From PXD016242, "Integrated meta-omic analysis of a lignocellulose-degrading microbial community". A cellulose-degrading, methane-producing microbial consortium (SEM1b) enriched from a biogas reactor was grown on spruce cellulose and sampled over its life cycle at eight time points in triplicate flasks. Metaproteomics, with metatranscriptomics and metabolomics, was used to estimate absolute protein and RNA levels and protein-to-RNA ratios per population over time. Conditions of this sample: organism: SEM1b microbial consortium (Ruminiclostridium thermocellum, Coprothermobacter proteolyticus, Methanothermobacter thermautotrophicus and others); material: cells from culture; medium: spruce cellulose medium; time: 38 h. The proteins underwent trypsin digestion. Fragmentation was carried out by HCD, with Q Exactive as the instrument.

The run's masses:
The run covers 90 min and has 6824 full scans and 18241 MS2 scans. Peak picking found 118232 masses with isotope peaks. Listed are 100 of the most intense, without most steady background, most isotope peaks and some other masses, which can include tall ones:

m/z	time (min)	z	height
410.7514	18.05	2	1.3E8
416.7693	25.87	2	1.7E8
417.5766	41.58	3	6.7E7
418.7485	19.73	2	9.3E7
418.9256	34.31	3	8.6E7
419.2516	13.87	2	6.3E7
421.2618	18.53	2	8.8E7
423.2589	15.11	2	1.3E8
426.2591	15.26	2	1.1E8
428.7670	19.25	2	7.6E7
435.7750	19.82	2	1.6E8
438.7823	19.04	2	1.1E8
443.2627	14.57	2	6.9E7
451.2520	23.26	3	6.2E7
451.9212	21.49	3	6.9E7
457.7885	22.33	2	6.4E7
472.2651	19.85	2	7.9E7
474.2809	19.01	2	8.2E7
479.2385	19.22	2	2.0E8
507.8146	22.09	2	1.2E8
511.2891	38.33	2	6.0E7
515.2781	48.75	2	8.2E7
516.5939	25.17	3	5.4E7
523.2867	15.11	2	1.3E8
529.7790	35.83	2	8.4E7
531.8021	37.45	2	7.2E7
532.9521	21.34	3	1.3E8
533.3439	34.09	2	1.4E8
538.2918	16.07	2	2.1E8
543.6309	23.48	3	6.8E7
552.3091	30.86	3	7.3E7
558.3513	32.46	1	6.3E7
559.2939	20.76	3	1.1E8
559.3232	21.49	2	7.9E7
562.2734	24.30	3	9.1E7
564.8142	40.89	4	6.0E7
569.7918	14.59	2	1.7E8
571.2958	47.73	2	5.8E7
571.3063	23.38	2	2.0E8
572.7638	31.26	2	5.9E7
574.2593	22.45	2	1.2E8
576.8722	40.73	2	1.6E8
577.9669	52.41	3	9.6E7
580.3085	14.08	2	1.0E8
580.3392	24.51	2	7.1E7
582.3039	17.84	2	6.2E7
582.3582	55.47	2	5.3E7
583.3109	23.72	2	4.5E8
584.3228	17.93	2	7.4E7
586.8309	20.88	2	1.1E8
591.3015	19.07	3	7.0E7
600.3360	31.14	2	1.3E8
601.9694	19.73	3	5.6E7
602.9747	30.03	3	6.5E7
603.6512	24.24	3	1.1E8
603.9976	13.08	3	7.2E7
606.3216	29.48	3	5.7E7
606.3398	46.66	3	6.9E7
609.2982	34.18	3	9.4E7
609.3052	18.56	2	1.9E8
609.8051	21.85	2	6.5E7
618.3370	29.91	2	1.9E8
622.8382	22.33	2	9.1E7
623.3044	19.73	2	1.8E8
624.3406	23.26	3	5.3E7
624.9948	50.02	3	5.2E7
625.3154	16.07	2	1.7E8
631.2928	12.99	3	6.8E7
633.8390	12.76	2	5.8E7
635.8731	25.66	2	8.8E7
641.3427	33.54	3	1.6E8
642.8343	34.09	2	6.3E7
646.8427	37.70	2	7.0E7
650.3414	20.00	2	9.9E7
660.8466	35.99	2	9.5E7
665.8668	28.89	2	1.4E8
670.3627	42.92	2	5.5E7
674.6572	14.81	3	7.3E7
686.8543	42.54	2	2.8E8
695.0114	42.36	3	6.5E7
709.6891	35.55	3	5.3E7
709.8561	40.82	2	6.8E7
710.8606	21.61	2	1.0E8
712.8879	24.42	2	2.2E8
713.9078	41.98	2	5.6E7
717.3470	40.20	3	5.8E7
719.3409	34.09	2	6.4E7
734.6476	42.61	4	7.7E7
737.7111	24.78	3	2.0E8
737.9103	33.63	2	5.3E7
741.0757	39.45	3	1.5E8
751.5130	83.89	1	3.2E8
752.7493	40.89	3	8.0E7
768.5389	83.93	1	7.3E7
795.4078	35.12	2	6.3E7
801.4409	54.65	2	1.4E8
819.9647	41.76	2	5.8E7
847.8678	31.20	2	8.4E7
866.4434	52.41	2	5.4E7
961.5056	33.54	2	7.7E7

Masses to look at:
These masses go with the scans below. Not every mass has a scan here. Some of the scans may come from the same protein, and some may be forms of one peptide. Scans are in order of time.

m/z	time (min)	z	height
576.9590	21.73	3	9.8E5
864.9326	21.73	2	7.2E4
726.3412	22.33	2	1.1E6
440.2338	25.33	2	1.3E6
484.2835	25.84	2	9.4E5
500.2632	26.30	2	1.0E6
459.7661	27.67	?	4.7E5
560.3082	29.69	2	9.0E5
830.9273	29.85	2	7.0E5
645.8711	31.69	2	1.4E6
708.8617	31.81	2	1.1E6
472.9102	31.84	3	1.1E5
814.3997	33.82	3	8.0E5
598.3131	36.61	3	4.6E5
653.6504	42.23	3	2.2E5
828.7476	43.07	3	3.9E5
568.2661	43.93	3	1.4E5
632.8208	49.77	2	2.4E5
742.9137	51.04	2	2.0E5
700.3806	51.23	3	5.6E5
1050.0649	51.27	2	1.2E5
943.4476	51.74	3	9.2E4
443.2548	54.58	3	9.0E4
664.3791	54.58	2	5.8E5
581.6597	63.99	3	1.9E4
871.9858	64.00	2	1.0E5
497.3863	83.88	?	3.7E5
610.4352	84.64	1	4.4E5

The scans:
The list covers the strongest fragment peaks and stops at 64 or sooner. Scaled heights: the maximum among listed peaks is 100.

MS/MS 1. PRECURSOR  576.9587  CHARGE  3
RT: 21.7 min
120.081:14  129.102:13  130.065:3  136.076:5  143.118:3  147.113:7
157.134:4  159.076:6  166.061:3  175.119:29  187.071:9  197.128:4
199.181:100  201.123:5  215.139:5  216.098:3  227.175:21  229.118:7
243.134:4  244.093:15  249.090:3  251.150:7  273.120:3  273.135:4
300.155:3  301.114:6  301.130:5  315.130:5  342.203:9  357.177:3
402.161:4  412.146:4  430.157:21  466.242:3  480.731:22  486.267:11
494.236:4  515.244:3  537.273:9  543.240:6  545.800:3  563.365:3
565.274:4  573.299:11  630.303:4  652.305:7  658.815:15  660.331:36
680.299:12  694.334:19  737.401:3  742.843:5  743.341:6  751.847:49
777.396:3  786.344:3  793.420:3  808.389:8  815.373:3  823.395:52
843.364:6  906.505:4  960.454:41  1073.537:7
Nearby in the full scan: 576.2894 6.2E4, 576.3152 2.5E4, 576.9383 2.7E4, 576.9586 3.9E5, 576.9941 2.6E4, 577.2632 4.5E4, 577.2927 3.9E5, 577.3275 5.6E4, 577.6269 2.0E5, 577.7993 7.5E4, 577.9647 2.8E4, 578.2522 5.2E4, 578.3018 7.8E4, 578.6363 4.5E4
Likeliest peptide: IIDAGGEIHYSSPVDR
Probability: 99%
Interpreted peaks:
ion	m/z
y1+	175.119
y4+	486.267
y5+	573.299
y6+	660.331
y7+	823.395
y8+	960.454
y8++	480.731
y9+	1073.537
y9++	537.273
y11++	630.303
y12++	658.815
y13++	694.334
y14++	751.847
y15++	808.389
b2+	227.175
b3+	342.203
y2-NH3+	273.120
y14-H2O++	742.843
y14-NH3++	743.341
a2+	199.181
DA-CO internal	159.076
DA internal	187.071
PV internal	197.128
ID-CO internal	201.123
EI-CO internal	215.139
ID internal	229.118
EI internal	243.134
DAG internal	244.093
IH internal	251.150
HY-CO internal	273.135
IDA internal	300.155
DAGG internal	301.114
HY internal	301.130
AGGE internal	315.130
IDAG internal	357.177
immonium Y	136.076

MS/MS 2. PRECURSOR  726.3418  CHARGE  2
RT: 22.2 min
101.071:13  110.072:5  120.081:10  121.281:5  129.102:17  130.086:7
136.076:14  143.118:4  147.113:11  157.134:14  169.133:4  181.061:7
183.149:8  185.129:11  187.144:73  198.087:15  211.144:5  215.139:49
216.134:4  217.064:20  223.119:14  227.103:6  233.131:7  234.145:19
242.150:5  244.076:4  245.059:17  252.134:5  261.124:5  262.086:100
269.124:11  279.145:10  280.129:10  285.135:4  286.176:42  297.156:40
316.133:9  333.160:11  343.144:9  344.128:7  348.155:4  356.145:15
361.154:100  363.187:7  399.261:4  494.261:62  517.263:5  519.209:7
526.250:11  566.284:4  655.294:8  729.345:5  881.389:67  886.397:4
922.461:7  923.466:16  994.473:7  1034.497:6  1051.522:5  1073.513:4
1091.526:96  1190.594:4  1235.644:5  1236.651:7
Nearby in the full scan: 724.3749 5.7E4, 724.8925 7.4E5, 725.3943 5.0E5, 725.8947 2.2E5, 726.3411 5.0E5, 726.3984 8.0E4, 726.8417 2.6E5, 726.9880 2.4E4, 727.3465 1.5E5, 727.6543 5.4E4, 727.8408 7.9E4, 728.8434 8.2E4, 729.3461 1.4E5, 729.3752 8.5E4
Likeliest peptide: M[Oxidation]NVPLPEEYSEK
Probability: 90%
Alternatives: M[Oxidation]NVPLPEEYESK (5%)
Interpreted peaks (best match):
ion	m/z
y1+	147.113
y3+	363.187
y4+	526.250
y5+	655.294
y7+	881.389
y8+	994.473
y9+	1091.526
y10+	1190.594
b2+	262.086
b3+	361.154
y1-H2O+	129.102
y1-NH3+	130.086
y9-H2O+	1073.513
b2-CH4SO+	198.087
b2-H2O+	244.076
b2-NH3+	245.059
b3-CH4SO+	297.156
b3-H2O+	343.144
b3-NH3+	344.128
a3+	333.160
PL-CO internal	183.149
PL internal	211.144
PE internal	227.103
PEE internal	356.145
PEEY internal	519.209
PLPEE internal	566.284
PLPEEY internal	729.345
immonium Y	136.076

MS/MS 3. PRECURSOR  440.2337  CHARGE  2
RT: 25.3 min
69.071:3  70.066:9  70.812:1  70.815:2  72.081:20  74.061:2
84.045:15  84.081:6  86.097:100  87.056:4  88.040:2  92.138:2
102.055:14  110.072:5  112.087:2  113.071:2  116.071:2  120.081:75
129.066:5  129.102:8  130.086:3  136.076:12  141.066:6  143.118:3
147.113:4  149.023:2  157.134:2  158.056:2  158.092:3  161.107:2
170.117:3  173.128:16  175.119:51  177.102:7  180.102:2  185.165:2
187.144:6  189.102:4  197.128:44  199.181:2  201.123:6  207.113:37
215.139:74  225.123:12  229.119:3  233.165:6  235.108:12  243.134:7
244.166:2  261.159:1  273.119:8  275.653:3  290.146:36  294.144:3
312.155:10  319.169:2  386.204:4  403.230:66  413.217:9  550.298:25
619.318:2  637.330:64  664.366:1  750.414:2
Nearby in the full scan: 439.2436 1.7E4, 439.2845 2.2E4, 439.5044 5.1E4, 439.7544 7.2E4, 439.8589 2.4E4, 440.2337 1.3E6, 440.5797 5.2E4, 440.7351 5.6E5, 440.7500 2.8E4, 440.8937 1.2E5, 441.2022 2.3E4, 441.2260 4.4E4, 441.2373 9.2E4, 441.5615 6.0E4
Likeliest peptide: ELSFIDR
Probability: 99%
Interpreted peaks:
ion	m/z
y1+	175.119
y2+	290.146
y3+	403.230
y4+	550.298
y4++	275.653
y5+	637.330
y5++	319.169
y6+	750.414
b2+	243.134
y1-NH3+	158.092
y2-NH3+	273.119
y3-NH3+	386.204
y5-H2O+	619.318
b2-H2O+	225.123
b3-H2O+	312.155
a1+	102.055
a2+	215.139
LS-CO internal	173.128
LS internal	201.123
SF-CO internal	207.113
ID internal	229.119
FI-CO internal	233.165
SF internal	235.108
FI internal	261.159
immonium E-H2O	84.045
immonium L/I	86.097
immonium D	88.040
immonium R-NH3	112.087
immonium F	120.081

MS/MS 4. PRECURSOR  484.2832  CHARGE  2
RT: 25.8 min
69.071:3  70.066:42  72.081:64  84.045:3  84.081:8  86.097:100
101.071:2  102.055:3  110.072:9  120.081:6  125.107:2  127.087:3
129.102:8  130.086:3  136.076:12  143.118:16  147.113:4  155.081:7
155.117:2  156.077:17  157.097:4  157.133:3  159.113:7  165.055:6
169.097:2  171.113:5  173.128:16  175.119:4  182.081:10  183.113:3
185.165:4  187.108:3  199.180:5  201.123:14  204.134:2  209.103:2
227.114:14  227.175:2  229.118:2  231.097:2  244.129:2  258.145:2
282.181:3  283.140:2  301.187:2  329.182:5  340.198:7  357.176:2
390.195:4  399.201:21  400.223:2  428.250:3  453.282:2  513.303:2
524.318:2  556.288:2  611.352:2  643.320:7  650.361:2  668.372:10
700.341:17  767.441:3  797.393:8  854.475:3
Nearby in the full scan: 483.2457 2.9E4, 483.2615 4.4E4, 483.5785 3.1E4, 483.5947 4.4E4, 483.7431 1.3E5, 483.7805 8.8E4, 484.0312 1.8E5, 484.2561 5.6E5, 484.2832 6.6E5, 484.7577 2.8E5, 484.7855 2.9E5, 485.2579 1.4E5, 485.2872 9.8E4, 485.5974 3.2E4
Likeliest peptide: LSVGSAIIAH
Probability: 99%
Interpreted peaks:
ion	m/z
y1+	156.077
y2+	227.114
y3+	340.198
y4+	453.282
y5+	524.318
y6+	611.352
y7+	668.372
y8+	767.441
y9+	854.475
b2+	201.123
y2-H2O+	209.103
y7-H2O+	650.361
b2-H2O+	183.113
b3-H2O+	282.181
a2+	173.128
VG-CO internal	129.102
VG internal	157.097
SV-CO internal	159.113
SV-H2O internal	169.097
SV internal	187.108
II-CO internal	199.180
II internal	227.175
SVG internal	244.129
GSAI internal	329.182
immonium V	72.081
immonium L/I	86.097
immonium H	110.072

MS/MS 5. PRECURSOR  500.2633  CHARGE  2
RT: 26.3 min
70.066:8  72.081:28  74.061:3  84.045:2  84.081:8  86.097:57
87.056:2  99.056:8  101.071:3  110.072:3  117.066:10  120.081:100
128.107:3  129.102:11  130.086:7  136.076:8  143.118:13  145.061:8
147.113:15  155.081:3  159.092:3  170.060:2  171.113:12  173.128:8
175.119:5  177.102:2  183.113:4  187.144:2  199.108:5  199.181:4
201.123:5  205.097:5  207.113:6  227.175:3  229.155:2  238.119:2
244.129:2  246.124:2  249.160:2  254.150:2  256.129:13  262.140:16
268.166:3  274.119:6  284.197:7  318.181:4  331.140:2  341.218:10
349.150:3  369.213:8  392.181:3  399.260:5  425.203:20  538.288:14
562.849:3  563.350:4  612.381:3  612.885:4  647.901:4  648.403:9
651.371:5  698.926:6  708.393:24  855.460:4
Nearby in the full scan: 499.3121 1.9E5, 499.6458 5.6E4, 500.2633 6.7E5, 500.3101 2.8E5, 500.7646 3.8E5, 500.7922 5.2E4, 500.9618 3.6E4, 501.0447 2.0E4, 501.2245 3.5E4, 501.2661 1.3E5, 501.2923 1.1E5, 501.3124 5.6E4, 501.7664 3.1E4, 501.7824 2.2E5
Likeliest peptide: GSFGIIYDK
Probability: 99%
Interpreted peaks:
ion	m/z
y1+	147.113
y2+	262.140
y3+	425.203
y4+	538.288
y5+	651.371
y6+	708.393
y7+	855.460
b2+	145.061
b4+	349.150
y1-H2O+	129.102
y1-NH3+	130.086
y2-H2O+	244.129
b3-H2O+	274.119
b4-H2O+	331.140
a2+	117.066
GI-CO internal	143.118
GI internal	171.113
FG-CO internal	177.102
II-CO internal	199.181
FG internal	205.097
II internal	227.175
GII internal	284.197
FGI internal	318.181
IYD internal	392.181
immonium K-NH3	84.081
immonium L/I	86.097
immonium F	120.081
immonium Y	136.076

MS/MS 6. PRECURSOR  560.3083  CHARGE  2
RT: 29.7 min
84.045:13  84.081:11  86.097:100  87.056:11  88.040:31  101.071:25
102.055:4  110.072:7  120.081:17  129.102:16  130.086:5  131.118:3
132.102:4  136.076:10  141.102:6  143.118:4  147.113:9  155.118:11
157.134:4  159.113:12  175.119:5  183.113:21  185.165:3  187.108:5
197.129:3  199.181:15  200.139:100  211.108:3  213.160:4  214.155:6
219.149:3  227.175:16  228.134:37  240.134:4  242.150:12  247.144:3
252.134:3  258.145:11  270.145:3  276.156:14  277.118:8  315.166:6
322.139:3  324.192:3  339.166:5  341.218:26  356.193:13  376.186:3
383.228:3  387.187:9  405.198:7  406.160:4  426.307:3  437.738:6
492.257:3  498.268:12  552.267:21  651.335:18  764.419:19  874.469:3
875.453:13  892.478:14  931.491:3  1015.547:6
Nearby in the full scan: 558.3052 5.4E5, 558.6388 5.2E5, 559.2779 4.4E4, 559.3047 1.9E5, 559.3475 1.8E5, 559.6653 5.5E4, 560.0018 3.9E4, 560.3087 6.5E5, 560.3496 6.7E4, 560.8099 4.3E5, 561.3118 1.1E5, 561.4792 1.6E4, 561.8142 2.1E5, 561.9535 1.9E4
Likeliest peptide: NLQIVFEEK
Probability: 99%
Interpreted peaks:
ion	m/z
y1+	147.113
y2+	276.156
y3+	405.198
y4+	552.267
y5+	651.335
y6+	764.419
y7+	892.478
b2+	228.134
b3+	356.193
y1-H2O+	129.102
y1-NH3+	130.086
y2-H2O+	258.145
y3-H2O+	387.187
y7-H2O+	874.469
y7-NH3+	875.453
y7-H2O++	437.738
b2-NH3+	211.108
b3-NH3+	339.166
a1+	87.056
a2+	200.139
IV-CO internal	185.165
IV internal	213.160
LQ-CO internal	214.155
VF-CO internal	219.149
LQ internal	242.150
VF internal	247.144
FE internal	277.118
QIV internal	341.218
VFE internal	376.186
FEE internal	406.160
immonium E-H2O	84.045
immonium K-NH3	84.081
immonium L/I	86.097
immonium Q	101.071
immonium E	102.055
immonium F	120.081

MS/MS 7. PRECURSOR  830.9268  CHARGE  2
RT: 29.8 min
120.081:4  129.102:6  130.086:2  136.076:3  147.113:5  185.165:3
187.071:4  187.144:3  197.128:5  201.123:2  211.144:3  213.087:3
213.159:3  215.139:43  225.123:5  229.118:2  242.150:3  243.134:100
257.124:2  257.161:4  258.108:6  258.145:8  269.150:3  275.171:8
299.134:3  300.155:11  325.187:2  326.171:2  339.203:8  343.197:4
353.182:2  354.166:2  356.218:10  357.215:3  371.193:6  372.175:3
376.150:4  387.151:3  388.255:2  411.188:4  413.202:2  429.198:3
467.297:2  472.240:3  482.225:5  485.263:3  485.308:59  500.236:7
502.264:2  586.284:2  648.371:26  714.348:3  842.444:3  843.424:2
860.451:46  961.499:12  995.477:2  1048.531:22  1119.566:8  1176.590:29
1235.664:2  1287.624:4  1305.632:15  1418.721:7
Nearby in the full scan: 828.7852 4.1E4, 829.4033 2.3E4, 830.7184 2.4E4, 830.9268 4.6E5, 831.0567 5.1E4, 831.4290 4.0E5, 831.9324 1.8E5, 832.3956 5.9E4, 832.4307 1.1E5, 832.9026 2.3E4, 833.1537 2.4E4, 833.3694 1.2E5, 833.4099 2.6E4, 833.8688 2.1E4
Likeliest peptide: IEIEGASTPDYPLQK
Probability: 99%
Interpreted peaks:
ion	m/z
y1+	147.113
y2+	275.171
y3+	388.255
y4+	485.308
y5+	648.371
y7+	860.451
y8+	961.499
y9+	1048.531
y10+	1119.566
y11+	1176.590
y12+	1305.632
y13+	1418.721
b2+	243.134
b3+	356.218
b4+	485.263
y1-H2O+	129.102
y1-NH3+	130.086
y2-H2O+	257.161
y2-NH3+	258.145
y4-H2O+	467.297
y7-H2O+	842.444
y7-NH3+	843.424
y12-H2O+	1287.624
b2-H2O+	225.123
b10-H2O+	995.477
a2+	215.139
EG internal	187.071
PL internal	211.144
PD internal	213.087
LQ internal	242.150
EGA internal	258.108
IEG internal	300.155
PLQ internal	339.203
EIE-H2O internal	354.166
IEGA internal	371.193
EIE internal	372.175
PDY internal	376.150
EIEG internal	429.198
YPLQ internal	502.264
PDYPL internal	586.284
PDYPLQ internal	714.348
immonium Y	136.076

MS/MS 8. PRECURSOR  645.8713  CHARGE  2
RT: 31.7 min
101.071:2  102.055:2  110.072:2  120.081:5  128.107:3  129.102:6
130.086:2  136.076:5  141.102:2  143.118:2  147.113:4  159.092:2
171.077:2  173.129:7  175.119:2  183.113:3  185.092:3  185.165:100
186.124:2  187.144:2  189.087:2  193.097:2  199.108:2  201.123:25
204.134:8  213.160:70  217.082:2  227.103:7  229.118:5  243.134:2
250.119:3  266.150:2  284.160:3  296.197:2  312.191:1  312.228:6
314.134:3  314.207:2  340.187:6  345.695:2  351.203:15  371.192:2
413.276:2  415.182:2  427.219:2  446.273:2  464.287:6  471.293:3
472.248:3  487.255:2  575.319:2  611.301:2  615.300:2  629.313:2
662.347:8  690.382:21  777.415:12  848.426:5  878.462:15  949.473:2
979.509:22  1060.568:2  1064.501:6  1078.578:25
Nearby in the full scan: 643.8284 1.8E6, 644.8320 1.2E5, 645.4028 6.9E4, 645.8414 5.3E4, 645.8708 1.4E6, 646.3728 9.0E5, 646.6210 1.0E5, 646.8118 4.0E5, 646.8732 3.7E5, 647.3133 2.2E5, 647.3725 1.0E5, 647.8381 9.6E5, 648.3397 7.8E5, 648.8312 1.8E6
Likeliest peptide: VIVTTSPEIFGK
Probability: 99%
Interpreted peaks:
ion	m/z
y1+	147.113
y2+	204.134
y3+	351.203
y4+	464.287
y6+	690.382
y6++	345.695
y7+	777.415
y8+	878.462
y9+	979.509
y10+	1078.578
b2+	213.160
b3+	312.228
b4+	413.276
y1-H2O+	129.102
y1-NH3+	130.086
y2-H2O+	186.124
y4-H2O+	446.273
y5-H2O+	575.319
y10-H2O+	1060.568
a2+	185.165
TS-H2O internal	171.077
VT-CO internal	173.129
VT-H2O internal	183.113
SP internal	185.092
TS internal	189.087
PE-CO internal	199.108
VT internal	201.123
PE internal	227.103
EI internal	243.134
IVT-H2O internal	296.197
SPE internal	314.134
IVT internal	314.207
PEI internal	340.187
TSPE internal	415.182
SPEI internal	427.219
PEIF internal	487.255
immonium E	102.055
immonium F	120.081

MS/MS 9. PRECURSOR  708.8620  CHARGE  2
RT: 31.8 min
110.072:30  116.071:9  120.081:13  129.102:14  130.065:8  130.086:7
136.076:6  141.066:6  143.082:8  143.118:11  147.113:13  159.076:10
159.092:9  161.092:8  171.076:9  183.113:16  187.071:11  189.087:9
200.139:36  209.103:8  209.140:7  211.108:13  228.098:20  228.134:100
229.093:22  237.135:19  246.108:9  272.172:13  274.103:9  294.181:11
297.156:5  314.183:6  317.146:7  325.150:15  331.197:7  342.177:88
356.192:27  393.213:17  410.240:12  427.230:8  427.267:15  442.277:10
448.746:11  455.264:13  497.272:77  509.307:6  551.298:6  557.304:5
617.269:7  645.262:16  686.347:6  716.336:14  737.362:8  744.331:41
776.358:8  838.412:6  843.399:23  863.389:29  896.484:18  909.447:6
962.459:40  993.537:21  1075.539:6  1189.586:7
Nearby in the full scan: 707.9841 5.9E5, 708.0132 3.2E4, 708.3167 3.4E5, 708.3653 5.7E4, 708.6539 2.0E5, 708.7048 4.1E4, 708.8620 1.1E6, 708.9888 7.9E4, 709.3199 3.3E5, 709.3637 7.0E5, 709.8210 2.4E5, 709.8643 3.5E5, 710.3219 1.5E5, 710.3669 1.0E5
Likeliest peptide: LNNIVSSDFAHVT
Probability: 99%
Interpreted peaks:
ion	m/z
y3+	356.192
y4+	427.230
y7+	776.358
y8+	863.389
y9+	962.459
y10+	1075.539
y11+	1189.586
b2+	228.134
b3+	342.177
b4+	455.264
b2-NH3+	211.108
b3-NH3+	325.150
a2+	200.139
a3+	314.183
a4+	427.267
AH internal	209.103
HV-CO internal	209.140
NN internal	229.093
HV internal	237.135
immonium H	110.072
immonium F	120.081

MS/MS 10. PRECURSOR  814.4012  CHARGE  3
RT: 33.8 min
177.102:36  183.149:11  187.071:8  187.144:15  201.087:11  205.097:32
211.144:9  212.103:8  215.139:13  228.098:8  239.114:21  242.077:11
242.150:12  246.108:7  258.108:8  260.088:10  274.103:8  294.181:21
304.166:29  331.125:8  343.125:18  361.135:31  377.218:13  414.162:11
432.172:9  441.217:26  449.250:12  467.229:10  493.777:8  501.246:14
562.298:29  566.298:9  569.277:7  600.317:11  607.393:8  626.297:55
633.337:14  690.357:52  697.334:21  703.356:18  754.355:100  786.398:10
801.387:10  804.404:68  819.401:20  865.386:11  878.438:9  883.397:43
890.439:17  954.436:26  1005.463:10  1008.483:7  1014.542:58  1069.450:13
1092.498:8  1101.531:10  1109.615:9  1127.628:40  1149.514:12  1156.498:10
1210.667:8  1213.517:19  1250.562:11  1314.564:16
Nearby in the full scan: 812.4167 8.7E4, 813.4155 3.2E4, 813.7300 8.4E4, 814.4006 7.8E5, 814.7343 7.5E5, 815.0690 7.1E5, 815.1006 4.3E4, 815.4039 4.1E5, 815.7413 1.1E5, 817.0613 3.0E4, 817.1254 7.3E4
Likeliest peptide: GFVYVHTPIITGSDAEGAGQM[Oxidation]FK
Probability: 99%
Interpreted peaks:
ion	m/z
y2+	294.181
y3+	441.217
y4+	569.277
y5+	626.297
y6+	697.334
y7+	754.355
y8+	883.397
y9+	954.436
y11+	1156.498
y12+	1213.517
y13+	1314.564
y16++	819.401
b2+	205.097
b3+	304.166
b4+	467.229
b5+	566.298
b6+	703.356
b7+	804.404
b9+	1014.542
b10+	1127.628
y3-CH4SO+	377.218
y5-CH4SO+	562.298
y6-CH4SO+	633.337
y7-CH4SO+	690.357
y8-H2O+	865.386
y9-CH4SO+	890.439
y10-CH4SO+	1005.463
y11-CH4SO+	1092.498
y12-CH4SO+	1149.514
y13-CH4SO+	1250.562
b7-H2O+	786.398
b10-H2O+	1109.615
b11-H2O+	1210.667
a2+	177.102
PI-CO internal	183.149
DA internal	187.071
IT-CO internal	187.144
AE internal	201.087
PI internal	211.144
IT internal	215.139
TGS-H2O internal	228.098
HT internal	239.114
GSD-H2O internal	242.077
TGS internal	246.108
AEG internal	258.108
GSD internal	260.088
SDA internal	274.103
GSDA internal	331.125
TGSD internal	361.135
HTPI internal	449.250
YVHT internal	501.246

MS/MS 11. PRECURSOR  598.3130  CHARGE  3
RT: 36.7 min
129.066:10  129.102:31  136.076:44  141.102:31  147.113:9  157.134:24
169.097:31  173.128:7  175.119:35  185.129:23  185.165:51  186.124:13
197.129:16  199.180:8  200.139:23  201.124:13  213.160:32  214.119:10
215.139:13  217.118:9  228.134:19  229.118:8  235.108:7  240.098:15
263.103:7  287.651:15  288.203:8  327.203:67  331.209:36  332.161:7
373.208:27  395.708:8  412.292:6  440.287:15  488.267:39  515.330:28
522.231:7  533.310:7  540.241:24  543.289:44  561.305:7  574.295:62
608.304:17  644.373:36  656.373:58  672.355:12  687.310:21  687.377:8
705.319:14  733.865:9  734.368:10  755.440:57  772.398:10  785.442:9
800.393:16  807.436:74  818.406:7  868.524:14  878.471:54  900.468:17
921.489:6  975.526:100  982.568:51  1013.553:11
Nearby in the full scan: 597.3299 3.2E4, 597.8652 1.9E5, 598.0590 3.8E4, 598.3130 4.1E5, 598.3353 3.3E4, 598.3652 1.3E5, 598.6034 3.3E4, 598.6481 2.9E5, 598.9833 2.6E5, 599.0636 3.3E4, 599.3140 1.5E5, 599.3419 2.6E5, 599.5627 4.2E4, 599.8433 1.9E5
Likeliest peptide: EQGKDFIPAYENLLR
Probability: 99%
Interpreted peaks:
ion	m/z
y1+	175.119
y2+	288.203
y4+	515.330
y5+	644.373
y6+	807.436
y7+	878.471
y8+	975.526
y8++	488.267
b6+	705.319
b7+	818.406
y6-NH3++	395.708
b2-H2O+	240.098
b5-H2O+	540.241
b6-H2O+	687.310
b7-H2O+	800.393
PAY internal	332.161
immonium Y	136.076

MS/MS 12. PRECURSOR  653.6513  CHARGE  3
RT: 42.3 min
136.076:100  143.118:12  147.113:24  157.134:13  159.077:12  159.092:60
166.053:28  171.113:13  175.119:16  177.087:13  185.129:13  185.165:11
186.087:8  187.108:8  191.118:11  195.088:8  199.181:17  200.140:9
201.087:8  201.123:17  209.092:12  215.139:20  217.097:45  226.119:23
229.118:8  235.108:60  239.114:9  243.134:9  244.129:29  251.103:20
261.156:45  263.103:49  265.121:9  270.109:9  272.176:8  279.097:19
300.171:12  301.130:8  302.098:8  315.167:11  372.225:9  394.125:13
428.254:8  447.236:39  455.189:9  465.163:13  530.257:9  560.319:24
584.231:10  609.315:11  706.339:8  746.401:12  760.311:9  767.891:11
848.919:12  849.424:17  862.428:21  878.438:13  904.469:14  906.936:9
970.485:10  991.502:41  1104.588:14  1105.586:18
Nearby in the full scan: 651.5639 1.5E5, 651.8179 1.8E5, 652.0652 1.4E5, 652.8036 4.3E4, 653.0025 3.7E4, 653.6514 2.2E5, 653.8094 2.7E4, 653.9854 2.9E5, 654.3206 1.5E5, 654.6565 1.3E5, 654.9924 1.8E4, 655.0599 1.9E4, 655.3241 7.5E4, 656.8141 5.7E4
Likeliest peptide: FDYDADKISGTWLWNK
Probability: 99%
Interpreted peaks:
ion	m/z
y1+	147.113
y2+	261.156
y3+	447.236
y4+	560.319
y5+	746.401
y7+	904.469
y8+	991.502
y9+	1104.588
y14++	848.919
b2+	263.103
y2-NH3+	244.129
a2+	235.108
GT internal	159.077
IS internal	201.123
DY-CO internal	251.103
WL-CO internal	272.176
DY internal	279.097
WL internal	300.171
WN internal	301.130
DAD internal	302.098
ADK internal	315.167
DYD internal	394.125
ADKI internal	428.254
DYDA internal	465.163
immonium Y	136.076
immonium W	159.092
y14++ 13C	849.424
y9+ 13C	1105.586

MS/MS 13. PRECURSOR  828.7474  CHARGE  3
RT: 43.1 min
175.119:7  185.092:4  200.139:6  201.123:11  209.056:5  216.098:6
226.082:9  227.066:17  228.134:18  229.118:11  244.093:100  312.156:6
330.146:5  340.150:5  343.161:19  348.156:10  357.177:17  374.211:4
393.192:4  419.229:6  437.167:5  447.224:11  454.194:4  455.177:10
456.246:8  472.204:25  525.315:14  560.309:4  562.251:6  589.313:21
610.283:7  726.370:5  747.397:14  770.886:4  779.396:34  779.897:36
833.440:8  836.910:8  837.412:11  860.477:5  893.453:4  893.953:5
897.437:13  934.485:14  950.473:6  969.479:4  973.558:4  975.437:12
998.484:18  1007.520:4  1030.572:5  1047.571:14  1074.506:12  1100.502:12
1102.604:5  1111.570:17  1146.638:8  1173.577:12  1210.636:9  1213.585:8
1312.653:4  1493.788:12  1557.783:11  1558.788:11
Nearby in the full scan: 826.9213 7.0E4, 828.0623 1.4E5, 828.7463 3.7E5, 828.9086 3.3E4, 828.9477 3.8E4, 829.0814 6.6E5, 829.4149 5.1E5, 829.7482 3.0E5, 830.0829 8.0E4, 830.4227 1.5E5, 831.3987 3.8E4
Likeliest peptide: DQLDINLDPSYVITGNHPVAM[Oxidation]R
Probability: 99%
Interpreted peaks:
ion	m/z
y1+	175.119
y3+	393.192
y5+	589.313
y6+	726.370
y8+	897.437
y9+	998.484
y10+	1111.570
y11+	1210.636
y14+	1557.783
y14++	779.396
y15++	836.910
y16++	893.453
y17++	950.473
b2+	244.093
b3+	357.177
b4+	472.204
y5-CH4SO+	525.315
y8-CH4SO+	833.440
y9-CH4SO+	934.485
y10-CH4SO+	1047.571
y11-CH4SO+	1146.638
y14-CH4SO+	1493.788
y14-CH4SO++	747.397
y14-NH3++	770.886
b2-H2O+	226.082
b2-NH3+	227.066
b3-NH3+	340.150
b4-H2O+	454.194
b4-NH3+	455.177
a2+	216.098
PS internal	185.092
IN-CO internal	200.139
LD-CO internal	201.123
IN internal	228.134
LD internal	229.118
PSY-H2O internal	330.146
DIN internal	343.161
PSY internal	348.156
PSYV internal	447.224
LDIN internal	456.246
PSYVI internal	560.309
y14++ 13C	779.897
y15++ 13C	837.412
y16++ 13C	893.953
y14+ 13C	1558.788

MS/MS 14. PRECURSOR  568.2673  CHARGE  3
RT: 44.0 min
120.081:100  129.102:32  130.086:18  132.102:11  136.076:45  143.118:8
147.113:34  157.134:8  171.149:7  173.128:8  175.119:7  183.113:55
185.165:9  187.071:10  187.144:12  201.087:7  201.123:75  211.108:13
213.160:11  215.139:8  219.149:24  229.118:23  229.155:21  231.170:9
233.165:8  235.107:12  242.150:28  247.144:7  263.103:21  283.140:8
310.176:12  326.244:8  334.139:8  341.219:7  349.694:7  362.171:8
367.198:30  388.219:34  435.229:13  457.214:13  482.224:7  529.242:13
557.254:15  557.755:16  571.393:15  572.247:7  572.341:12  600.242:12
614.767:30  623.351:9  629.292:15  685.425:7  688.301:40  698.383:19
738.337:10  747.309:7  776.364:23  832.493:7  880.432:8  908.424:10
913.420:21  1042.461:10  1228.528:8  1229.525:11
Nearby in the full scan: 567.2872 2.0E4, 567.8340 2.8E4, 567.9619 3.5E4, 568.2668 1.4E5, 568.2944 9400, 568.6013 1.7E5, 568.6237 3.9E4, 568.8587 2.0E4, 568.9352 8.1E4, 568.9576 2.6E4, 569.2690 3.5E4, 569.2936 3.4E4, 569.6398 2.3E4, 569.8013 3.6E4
Likeliest peptide: EVVFDAEHFFDGYK
Probability: 99%
Interpreted peaks:
ion	m/z
y1+	147.113
y2+	310.176
y3+	367.198
y4+	482.224
y5+	629.292
y6+	776.364
y7+	913.420
y7++	457.214
y8+	1042.461
y9++	557.254
y10+	1228.528
y10++	614.767
y11++	688.301
b2+	229.118
y1-H2O+	129.102
y1-NH3+	130.086
b2-H2O+	211.108
a2+	201.123
DA internal	187.071
AE internal	201.087
VF-CO internal	219.149
FD-CO internal	235.107
VF internal	247.144
FD internal	263.103
FDA internal	334.139
VFD internal	362.171
immonium F	120.081
immonium Y	136.076
y9++ 13C	557.755
y10+ 13C	1229.525

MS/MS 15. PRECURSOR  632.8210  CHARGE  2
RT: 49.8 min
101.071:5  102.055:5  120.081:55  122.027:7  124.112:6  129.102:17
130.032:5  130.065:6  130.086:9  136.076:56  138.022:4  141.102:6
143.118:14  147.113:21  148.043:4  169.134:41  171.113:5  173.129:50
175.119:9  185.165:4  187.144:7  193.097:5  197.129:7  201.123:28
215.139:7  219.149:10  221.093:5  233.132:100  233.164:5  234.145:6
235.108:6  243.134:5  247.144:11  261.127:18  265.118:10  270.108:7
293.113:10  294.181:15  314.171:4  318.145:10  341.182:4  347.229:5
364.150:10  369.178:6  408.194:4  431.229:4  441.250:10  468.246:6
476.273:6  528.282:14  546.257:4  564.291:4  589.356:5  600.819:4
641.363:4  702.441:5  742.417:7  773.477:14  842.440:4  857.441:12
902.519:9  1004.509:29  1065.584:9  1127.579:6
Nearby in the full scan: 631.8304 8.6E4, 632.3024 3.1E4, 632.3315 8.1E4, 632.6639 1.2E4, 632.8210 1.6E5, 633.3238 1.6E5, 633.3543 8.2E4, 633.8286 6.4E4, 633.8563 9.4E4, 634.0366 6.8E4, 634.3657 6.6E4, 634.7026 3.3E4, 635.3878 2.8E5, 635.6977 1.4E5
Likeliest peptide: M[Oxidation]IFDTISFFK
Probability: 99%
Interpreted peaks:
ion	m/z
y1+	147.113
y2+	294.181
y3+	441.250
y4+	528.282
y5+	641.363
y6+	742.417
y7+	857.441
y8+	1004.509
b2+	261.127
b3+	408.194
y1-H2O+	129.102
y1-NH3+	130.086
b2-CH4SO+	197.129
a2+	233.132
parent-CH4SO++	600.819
FDT internal	364.150
immonium F	120.081

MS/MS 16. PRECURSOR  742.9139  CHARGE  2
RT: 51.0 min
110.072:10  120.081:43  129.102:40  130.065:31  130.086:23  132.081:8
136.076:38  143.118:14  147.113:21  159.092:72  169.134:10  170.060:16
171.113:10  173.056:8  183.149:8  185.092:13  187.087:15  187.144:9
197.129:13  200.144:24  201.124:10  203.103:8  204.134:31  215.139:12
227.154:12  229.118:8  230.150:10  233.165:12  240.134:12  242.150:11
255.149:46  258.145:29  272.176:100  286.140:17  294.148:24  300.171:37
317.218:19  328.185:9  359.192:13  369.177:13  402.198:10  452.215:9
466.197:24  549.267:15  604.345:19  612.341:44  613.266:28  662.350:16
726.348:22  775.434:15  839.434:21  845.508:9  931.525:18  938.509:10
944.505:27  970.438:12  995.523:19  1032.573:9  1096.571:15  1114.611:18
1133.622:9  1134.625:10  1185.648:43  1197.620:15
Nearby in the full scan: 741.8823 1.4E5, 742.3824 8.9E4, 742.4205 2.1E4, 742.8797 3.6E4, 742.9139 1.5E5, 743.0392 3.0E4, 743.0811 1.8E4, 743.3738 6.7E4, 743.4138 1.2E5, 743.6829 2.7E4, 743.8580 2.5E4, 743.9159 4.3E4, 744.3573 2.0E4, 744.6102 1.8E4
Likeliest peptide: WLAGLGNLDEVIGK
Probability: 90%
Interpreted peaks:
ion	m/z
y1+	147.113
y2+	204.134
y3+	317.218
y9+	944.505
y11+	1114.611
y12+	1185.648
b2+	300.171
y1-H2O+	129.102
y1-NH3+	130.086
a2+	272.176
LAG internal	242.150
immonium W	159.092

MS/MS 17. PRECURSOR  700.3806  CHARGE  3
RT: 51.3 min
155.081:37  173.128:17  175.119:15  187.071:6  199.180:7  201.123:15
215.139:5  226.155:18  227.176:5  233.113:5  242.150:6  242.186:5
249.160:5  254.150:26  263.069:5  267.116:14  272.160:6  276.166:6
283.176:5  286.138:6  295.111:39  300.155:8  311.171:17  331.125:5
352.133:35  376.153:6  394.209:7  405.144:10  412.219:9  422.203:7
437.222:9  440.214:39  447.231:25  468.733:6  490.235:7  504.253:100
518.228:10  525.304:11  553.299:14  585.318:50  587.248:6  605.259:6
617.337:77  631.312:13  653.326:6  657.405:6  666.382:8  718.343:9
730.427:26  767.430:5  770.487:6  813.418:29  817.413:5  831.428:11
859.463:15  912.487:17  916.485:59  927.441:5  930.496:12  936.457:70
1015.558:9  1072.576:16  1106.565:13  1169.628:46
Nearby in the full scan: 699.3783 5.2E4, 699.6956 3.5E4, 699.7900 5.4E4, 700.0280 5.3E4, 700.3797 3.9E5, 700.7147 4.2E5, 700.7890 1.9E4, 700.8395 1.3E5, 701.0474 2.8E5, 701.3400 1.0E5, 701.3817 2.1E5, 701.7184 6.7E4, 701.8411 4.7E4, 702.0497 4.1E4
Likeliest peptide: TVAAM[Oxidation]DLLVPGVGEIIGGSQR
Probability: 99%
Interpreted peaks:
ion	m/z
y1+	175.119
y4+	447.231
y5+	504.253
y6+	617.337
y7+	730.427
y8+	859.463
y9+	916.485
y10+	1015.558
y11+	1072.576
y12+	1169.628
y12++	585.318
b2+	201.123
b3+	272.160
b5+	490.235
b6+	605.259
b7+	718.343
b8+	831.428
b9+	930.496
b3-H2O+	254.150
b6-H2O+	587.248
b8-CH4SO+	767.430
b8-H2O+	813.418
b9-H2O+	912.487
a2+	173.128
PG internal	155.081
GE internal	187.071
LL-CO internal	199.180
LL internal	227.176
VAA internal	242.150
M[Oxidation]D internal	263.069
VGE internal	286.138
GEI internal	300.155
PGVG internal	311.171
M[Oxidation]DL internal	376.153
AAM[Oxidation]D internal	405.144
PGVGE internal	440.214
PGVGEI internal	553.299

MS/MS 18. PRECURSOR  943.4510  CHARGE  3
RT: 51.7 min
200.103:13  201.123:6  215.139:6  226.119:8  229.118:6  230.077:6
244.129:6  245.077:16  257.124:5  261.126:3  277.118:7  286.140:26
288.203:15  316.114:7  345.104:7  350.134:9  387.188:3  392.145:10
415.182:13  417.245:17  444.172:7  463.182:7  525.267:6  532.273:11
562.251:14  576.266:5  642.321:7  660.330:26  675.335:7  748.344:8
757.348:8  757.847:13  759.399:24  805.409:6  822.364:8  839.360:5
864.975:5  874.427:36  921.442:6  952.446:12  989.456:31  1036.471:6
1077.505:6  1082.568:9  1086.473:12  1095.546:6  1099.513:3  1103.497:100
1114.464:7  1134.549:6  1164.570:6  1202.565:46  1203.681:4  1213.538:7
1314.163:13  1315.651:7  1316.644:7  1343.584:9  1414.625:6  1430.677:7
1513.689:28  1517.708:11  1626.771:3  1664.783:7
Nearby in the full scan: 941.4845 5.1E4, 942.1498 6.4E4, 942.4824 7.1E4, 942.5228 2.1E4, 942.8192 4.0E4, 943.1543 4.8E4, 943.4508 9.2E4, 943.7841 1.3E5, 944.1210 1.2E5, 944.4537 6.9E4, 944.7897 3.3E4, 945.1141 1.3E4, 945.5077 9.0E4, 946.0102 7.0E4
Likeliest peptide: VADEFIM[Oxidation]VDKFSDIVNDDVQDELR
Probability: 99%
Interpreted peaks:
ion	m/z
y2+	288.203
y3+	417.245
y4+	532.273
y5+	660.330
y6+	759.399
y7+	874.427
y8+	989.456
y9+	1103.497
y10+	1202.565
y11+	1315.651
y12+	1430.677
y13+	1517.708
y14+	1664.783
y18++	1077.505
b3+	286.140
b4+	415.182
b5+	562.251
b6+	675.335
b7+	822.364
b8+	921.442
b9+	1036.471
b10+	1164.570
b13+	1513.689
b13++	757.348
b14+	1626.771
y5-H2O+	642.321
y9-NH3+	1086.473
b13-H2O++	748.344
a4+	387.188
DI-CO internal	201.123
DI internal	229.118
ND internal	230.077
DK internal	244.129
DE internal	245.077
IM[Oxidation] internal	261.126
EF internal	277.118
ADE internal	316.114
NDD internal	345.104
FSD internal	350.134
DEF internal	392.145
VNDD internal	444.172
ADEF internal	463.182
b13++ 13C	757.847
y11+ 13C	1316.644

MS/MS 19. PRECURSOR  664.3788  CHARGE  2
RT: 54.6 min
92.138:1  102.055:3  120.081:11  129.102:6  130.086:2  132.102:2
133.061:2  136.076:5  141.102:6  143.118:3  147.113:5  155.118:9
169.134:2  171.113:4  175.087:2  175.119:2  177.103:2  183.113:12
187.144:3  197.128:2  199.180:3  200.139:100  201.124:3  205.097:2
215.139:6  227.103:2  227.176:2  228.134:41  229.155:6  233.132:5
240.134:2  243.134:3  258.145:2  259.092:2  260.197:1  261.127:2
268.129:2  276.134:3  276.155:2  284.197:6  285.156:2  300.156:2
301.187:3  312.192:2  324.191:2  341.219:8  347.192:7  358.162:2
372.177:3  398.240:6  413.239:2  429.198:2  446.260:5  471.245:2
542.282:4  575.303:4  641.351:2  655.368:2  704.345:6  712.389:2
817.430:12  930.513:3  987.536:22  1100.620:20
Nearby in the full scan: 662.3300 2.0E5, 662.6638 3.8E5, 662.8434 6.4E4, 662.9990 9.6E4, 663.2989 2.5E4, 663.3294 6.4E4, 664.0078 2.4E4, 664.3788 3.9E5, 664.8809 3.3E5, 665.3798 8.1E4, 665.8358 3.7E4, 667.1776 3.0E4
Likeliest peptide: QVIQ[Deamidated]LEIDQLK
Probability: 85%
Alternatives: QVIQLEIDQ[Deamidated]LK (5%)
Interpreted peaks (best match):
ion	m/z
y1+	147.113
y2+	260.197
y8+	987.536
y9+	1100.620
b2+	228.134
b3+	341.219
b6+	712.389
y1-H2O+	129.102
y1-NH3+	130.086
b3-NH3+	324.191
a2+	200.139
parent-H2O++	655.368
IQ[Deamidated]-CO internal	215.139
IQ[Deamidated] internal	243.134
EID internal	358.162
Q[Deamidated]LE internal	372.177
LEID internal	471.245
immonium E	102.055

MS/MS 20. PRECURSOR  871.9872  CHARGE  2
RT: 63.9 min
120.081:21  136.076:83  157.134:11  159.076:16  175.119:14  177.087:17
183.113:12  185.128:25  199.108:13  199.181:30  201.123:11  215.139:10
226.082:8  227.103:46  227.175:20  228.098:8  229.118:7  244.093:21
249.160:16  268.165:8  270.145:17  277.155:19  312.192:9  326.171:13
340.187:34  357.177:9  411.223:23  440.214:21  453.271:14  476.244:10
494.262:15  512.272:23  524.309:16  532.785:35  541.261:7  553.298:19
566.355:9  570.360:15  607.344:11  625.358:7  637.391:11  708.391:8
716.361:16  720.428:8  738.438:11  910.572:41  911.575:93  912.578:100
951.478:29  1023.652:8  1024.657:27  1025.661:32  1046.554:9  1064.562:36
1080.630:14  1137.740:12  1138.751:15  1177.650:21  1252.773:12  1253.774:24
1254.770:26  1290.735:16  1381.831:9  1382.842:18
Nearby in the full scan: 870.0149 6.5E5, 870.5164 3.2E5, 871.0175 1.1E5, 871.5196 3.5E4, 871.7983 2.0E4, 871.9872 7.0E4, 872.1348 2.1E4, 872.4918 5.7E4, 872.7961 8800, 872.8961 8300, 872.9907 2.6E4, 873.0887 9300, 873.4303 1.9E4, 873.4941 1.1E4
Likeliest peptide: ILPEIATPVENLYLAS
Probability: 95%
Interpreted peaks:
ion	m/z
y2+	177.087
b2+	227.175
b4+	453.271
b5+	566.355
b6+	637.391
b7+	738.438
b11+	1177.650
b12+	1290.735
y2-H2O+	159.076
b7-H2O+	720.428
a2+	199.181
immonium Y	136.076

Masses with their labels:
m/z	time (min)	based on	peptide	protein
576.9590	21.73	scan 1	IIDAGGEIHYSSPVDR	Amine oxidase (A3DHC3)
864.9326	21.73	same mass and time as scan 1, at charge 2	IIDAGGEIHYSSPVDR	Amine oxidase (A3DHC3)
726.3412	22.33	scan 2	M[Oxidation]NVPLPEEYSEK	Amine oxidase (A3DHC3)
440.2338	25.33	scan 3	ELSFIDR	Amine oxidase (A3DHC3)
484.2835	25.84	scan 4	LSVGSAIIAH	asnS
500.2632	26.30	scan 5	GSFGIIYDK	Amine oxidase (A3DHC3)
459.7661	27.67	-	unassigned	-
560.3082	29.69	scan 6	NLQIVFEEK	asnS
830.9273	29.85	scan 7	IEIEGASTPDYPLQK	asnS
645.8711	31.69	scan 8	VIVTTSPEIFGK	Amine oxidase (A3DHC3)
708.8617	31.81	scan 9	LNNIVSSDFAHVT	asnS
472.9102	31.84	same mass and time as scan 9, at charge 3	LNNIVSSDFAHVT	asnS
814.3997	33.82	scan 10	GFVYVHTPIITGSDAEGAGQM[Oxidation]FK	asnS
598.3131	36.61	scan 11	EQGKDFIPAYENLLR	Oligoendopeptidase F (B5Y7L4)
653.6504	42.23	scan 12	FDYDADKISGTWLWNK	Amine oxidase (A3DHC3)
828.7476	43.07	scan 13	DQLDINLDPSYVITGNHPVAM[Oxidation]R	purP
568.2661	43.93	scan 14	EVVFDAEHFFDGYK	Citramalate synthase (A3DIE2)
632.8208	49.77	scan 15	M[Oxidation]IFDTISFFK	Citramalate synthase (A3DIE2)
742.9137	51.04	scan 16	WLAGLGNLDEVIGK	Oligoendopeptidase F (B5Y7L4)
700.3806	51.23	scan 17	TVAAM[Oxidation]DLLVPGVGEIIGGSQR	asnS
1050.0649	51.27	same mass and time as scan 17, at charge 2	TVAAM[Oxidation]DLLVPGVGEIIGGSQR	asnS
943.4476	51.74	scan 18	VADEFIM[Oxidation]VDKFSDIVNDDVQDELR	purP
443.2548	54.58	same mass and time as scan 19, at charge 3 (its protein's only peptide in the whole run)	QVIQ[Deamidated]LEIDQLK (site uncertain)	Flagellin (I4BV75) (rests on one peptide)
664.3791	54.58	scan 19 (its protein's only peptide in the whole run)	QVIQ[Deamidated]LEIDQLK (site uncertain)	Flagellin (I4BV75) (rests on one peptide)
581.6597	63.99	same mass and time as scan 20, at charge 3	ILPEIATPVENLYLAS	Amine oxidase (A3DHC3)
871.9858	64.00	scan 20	ILPEIATPVENLYLAS	Amine oxidase (A3DHC3)
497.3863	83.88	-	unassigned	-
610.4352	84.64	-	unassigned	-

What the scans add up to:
- Scans 1, 2, 3, 5, 8, 12 and 20: 7 peptides of Amine oxidase (Cthe_2149, A3DHC3, Acetivibrio thermocellus). These scans cover residues 105-111, 160-175, 197-205, 210-225, 248-271 and 388-403 of its 429 residues.
- Scans 4, 6, 7, 9, 10 and 17: 6 peptides of Asparagine--tRNA ligase (asnS, A3DBI2, Acetivibrio thermocellus). These scans cover residues 49-57, 68-77, 97-111, 154-176, 298-310 and 374-394 of its 464 residues.
- Scans 11 and 16: 2 peptides of Oligoendopeptidase F (COPRO5265_0395, B5Y7L4, Coprothermobacter proteolyticus). These scans cover residues 108-121 and 532-546 of its 590 residues.
- Scans 13 and 18: 2 peptides of 5-formaminoimidazole-4-carboxamide-1-(beta)-D-ribofuranosyl 5'-monophosphate synthetase (purP, O27269, Methanothermobacter thermautotrophicus). These scans cover residues 62-85 and 245-266 of its 363 residues.
- Scans 14 and 15: 2 peptides of Citramalate synthase (Cthe_2519, A3DIE2, Acetivibrio thermocellus). These scans cover residues 138-147 and 152-165 of its 539 residues.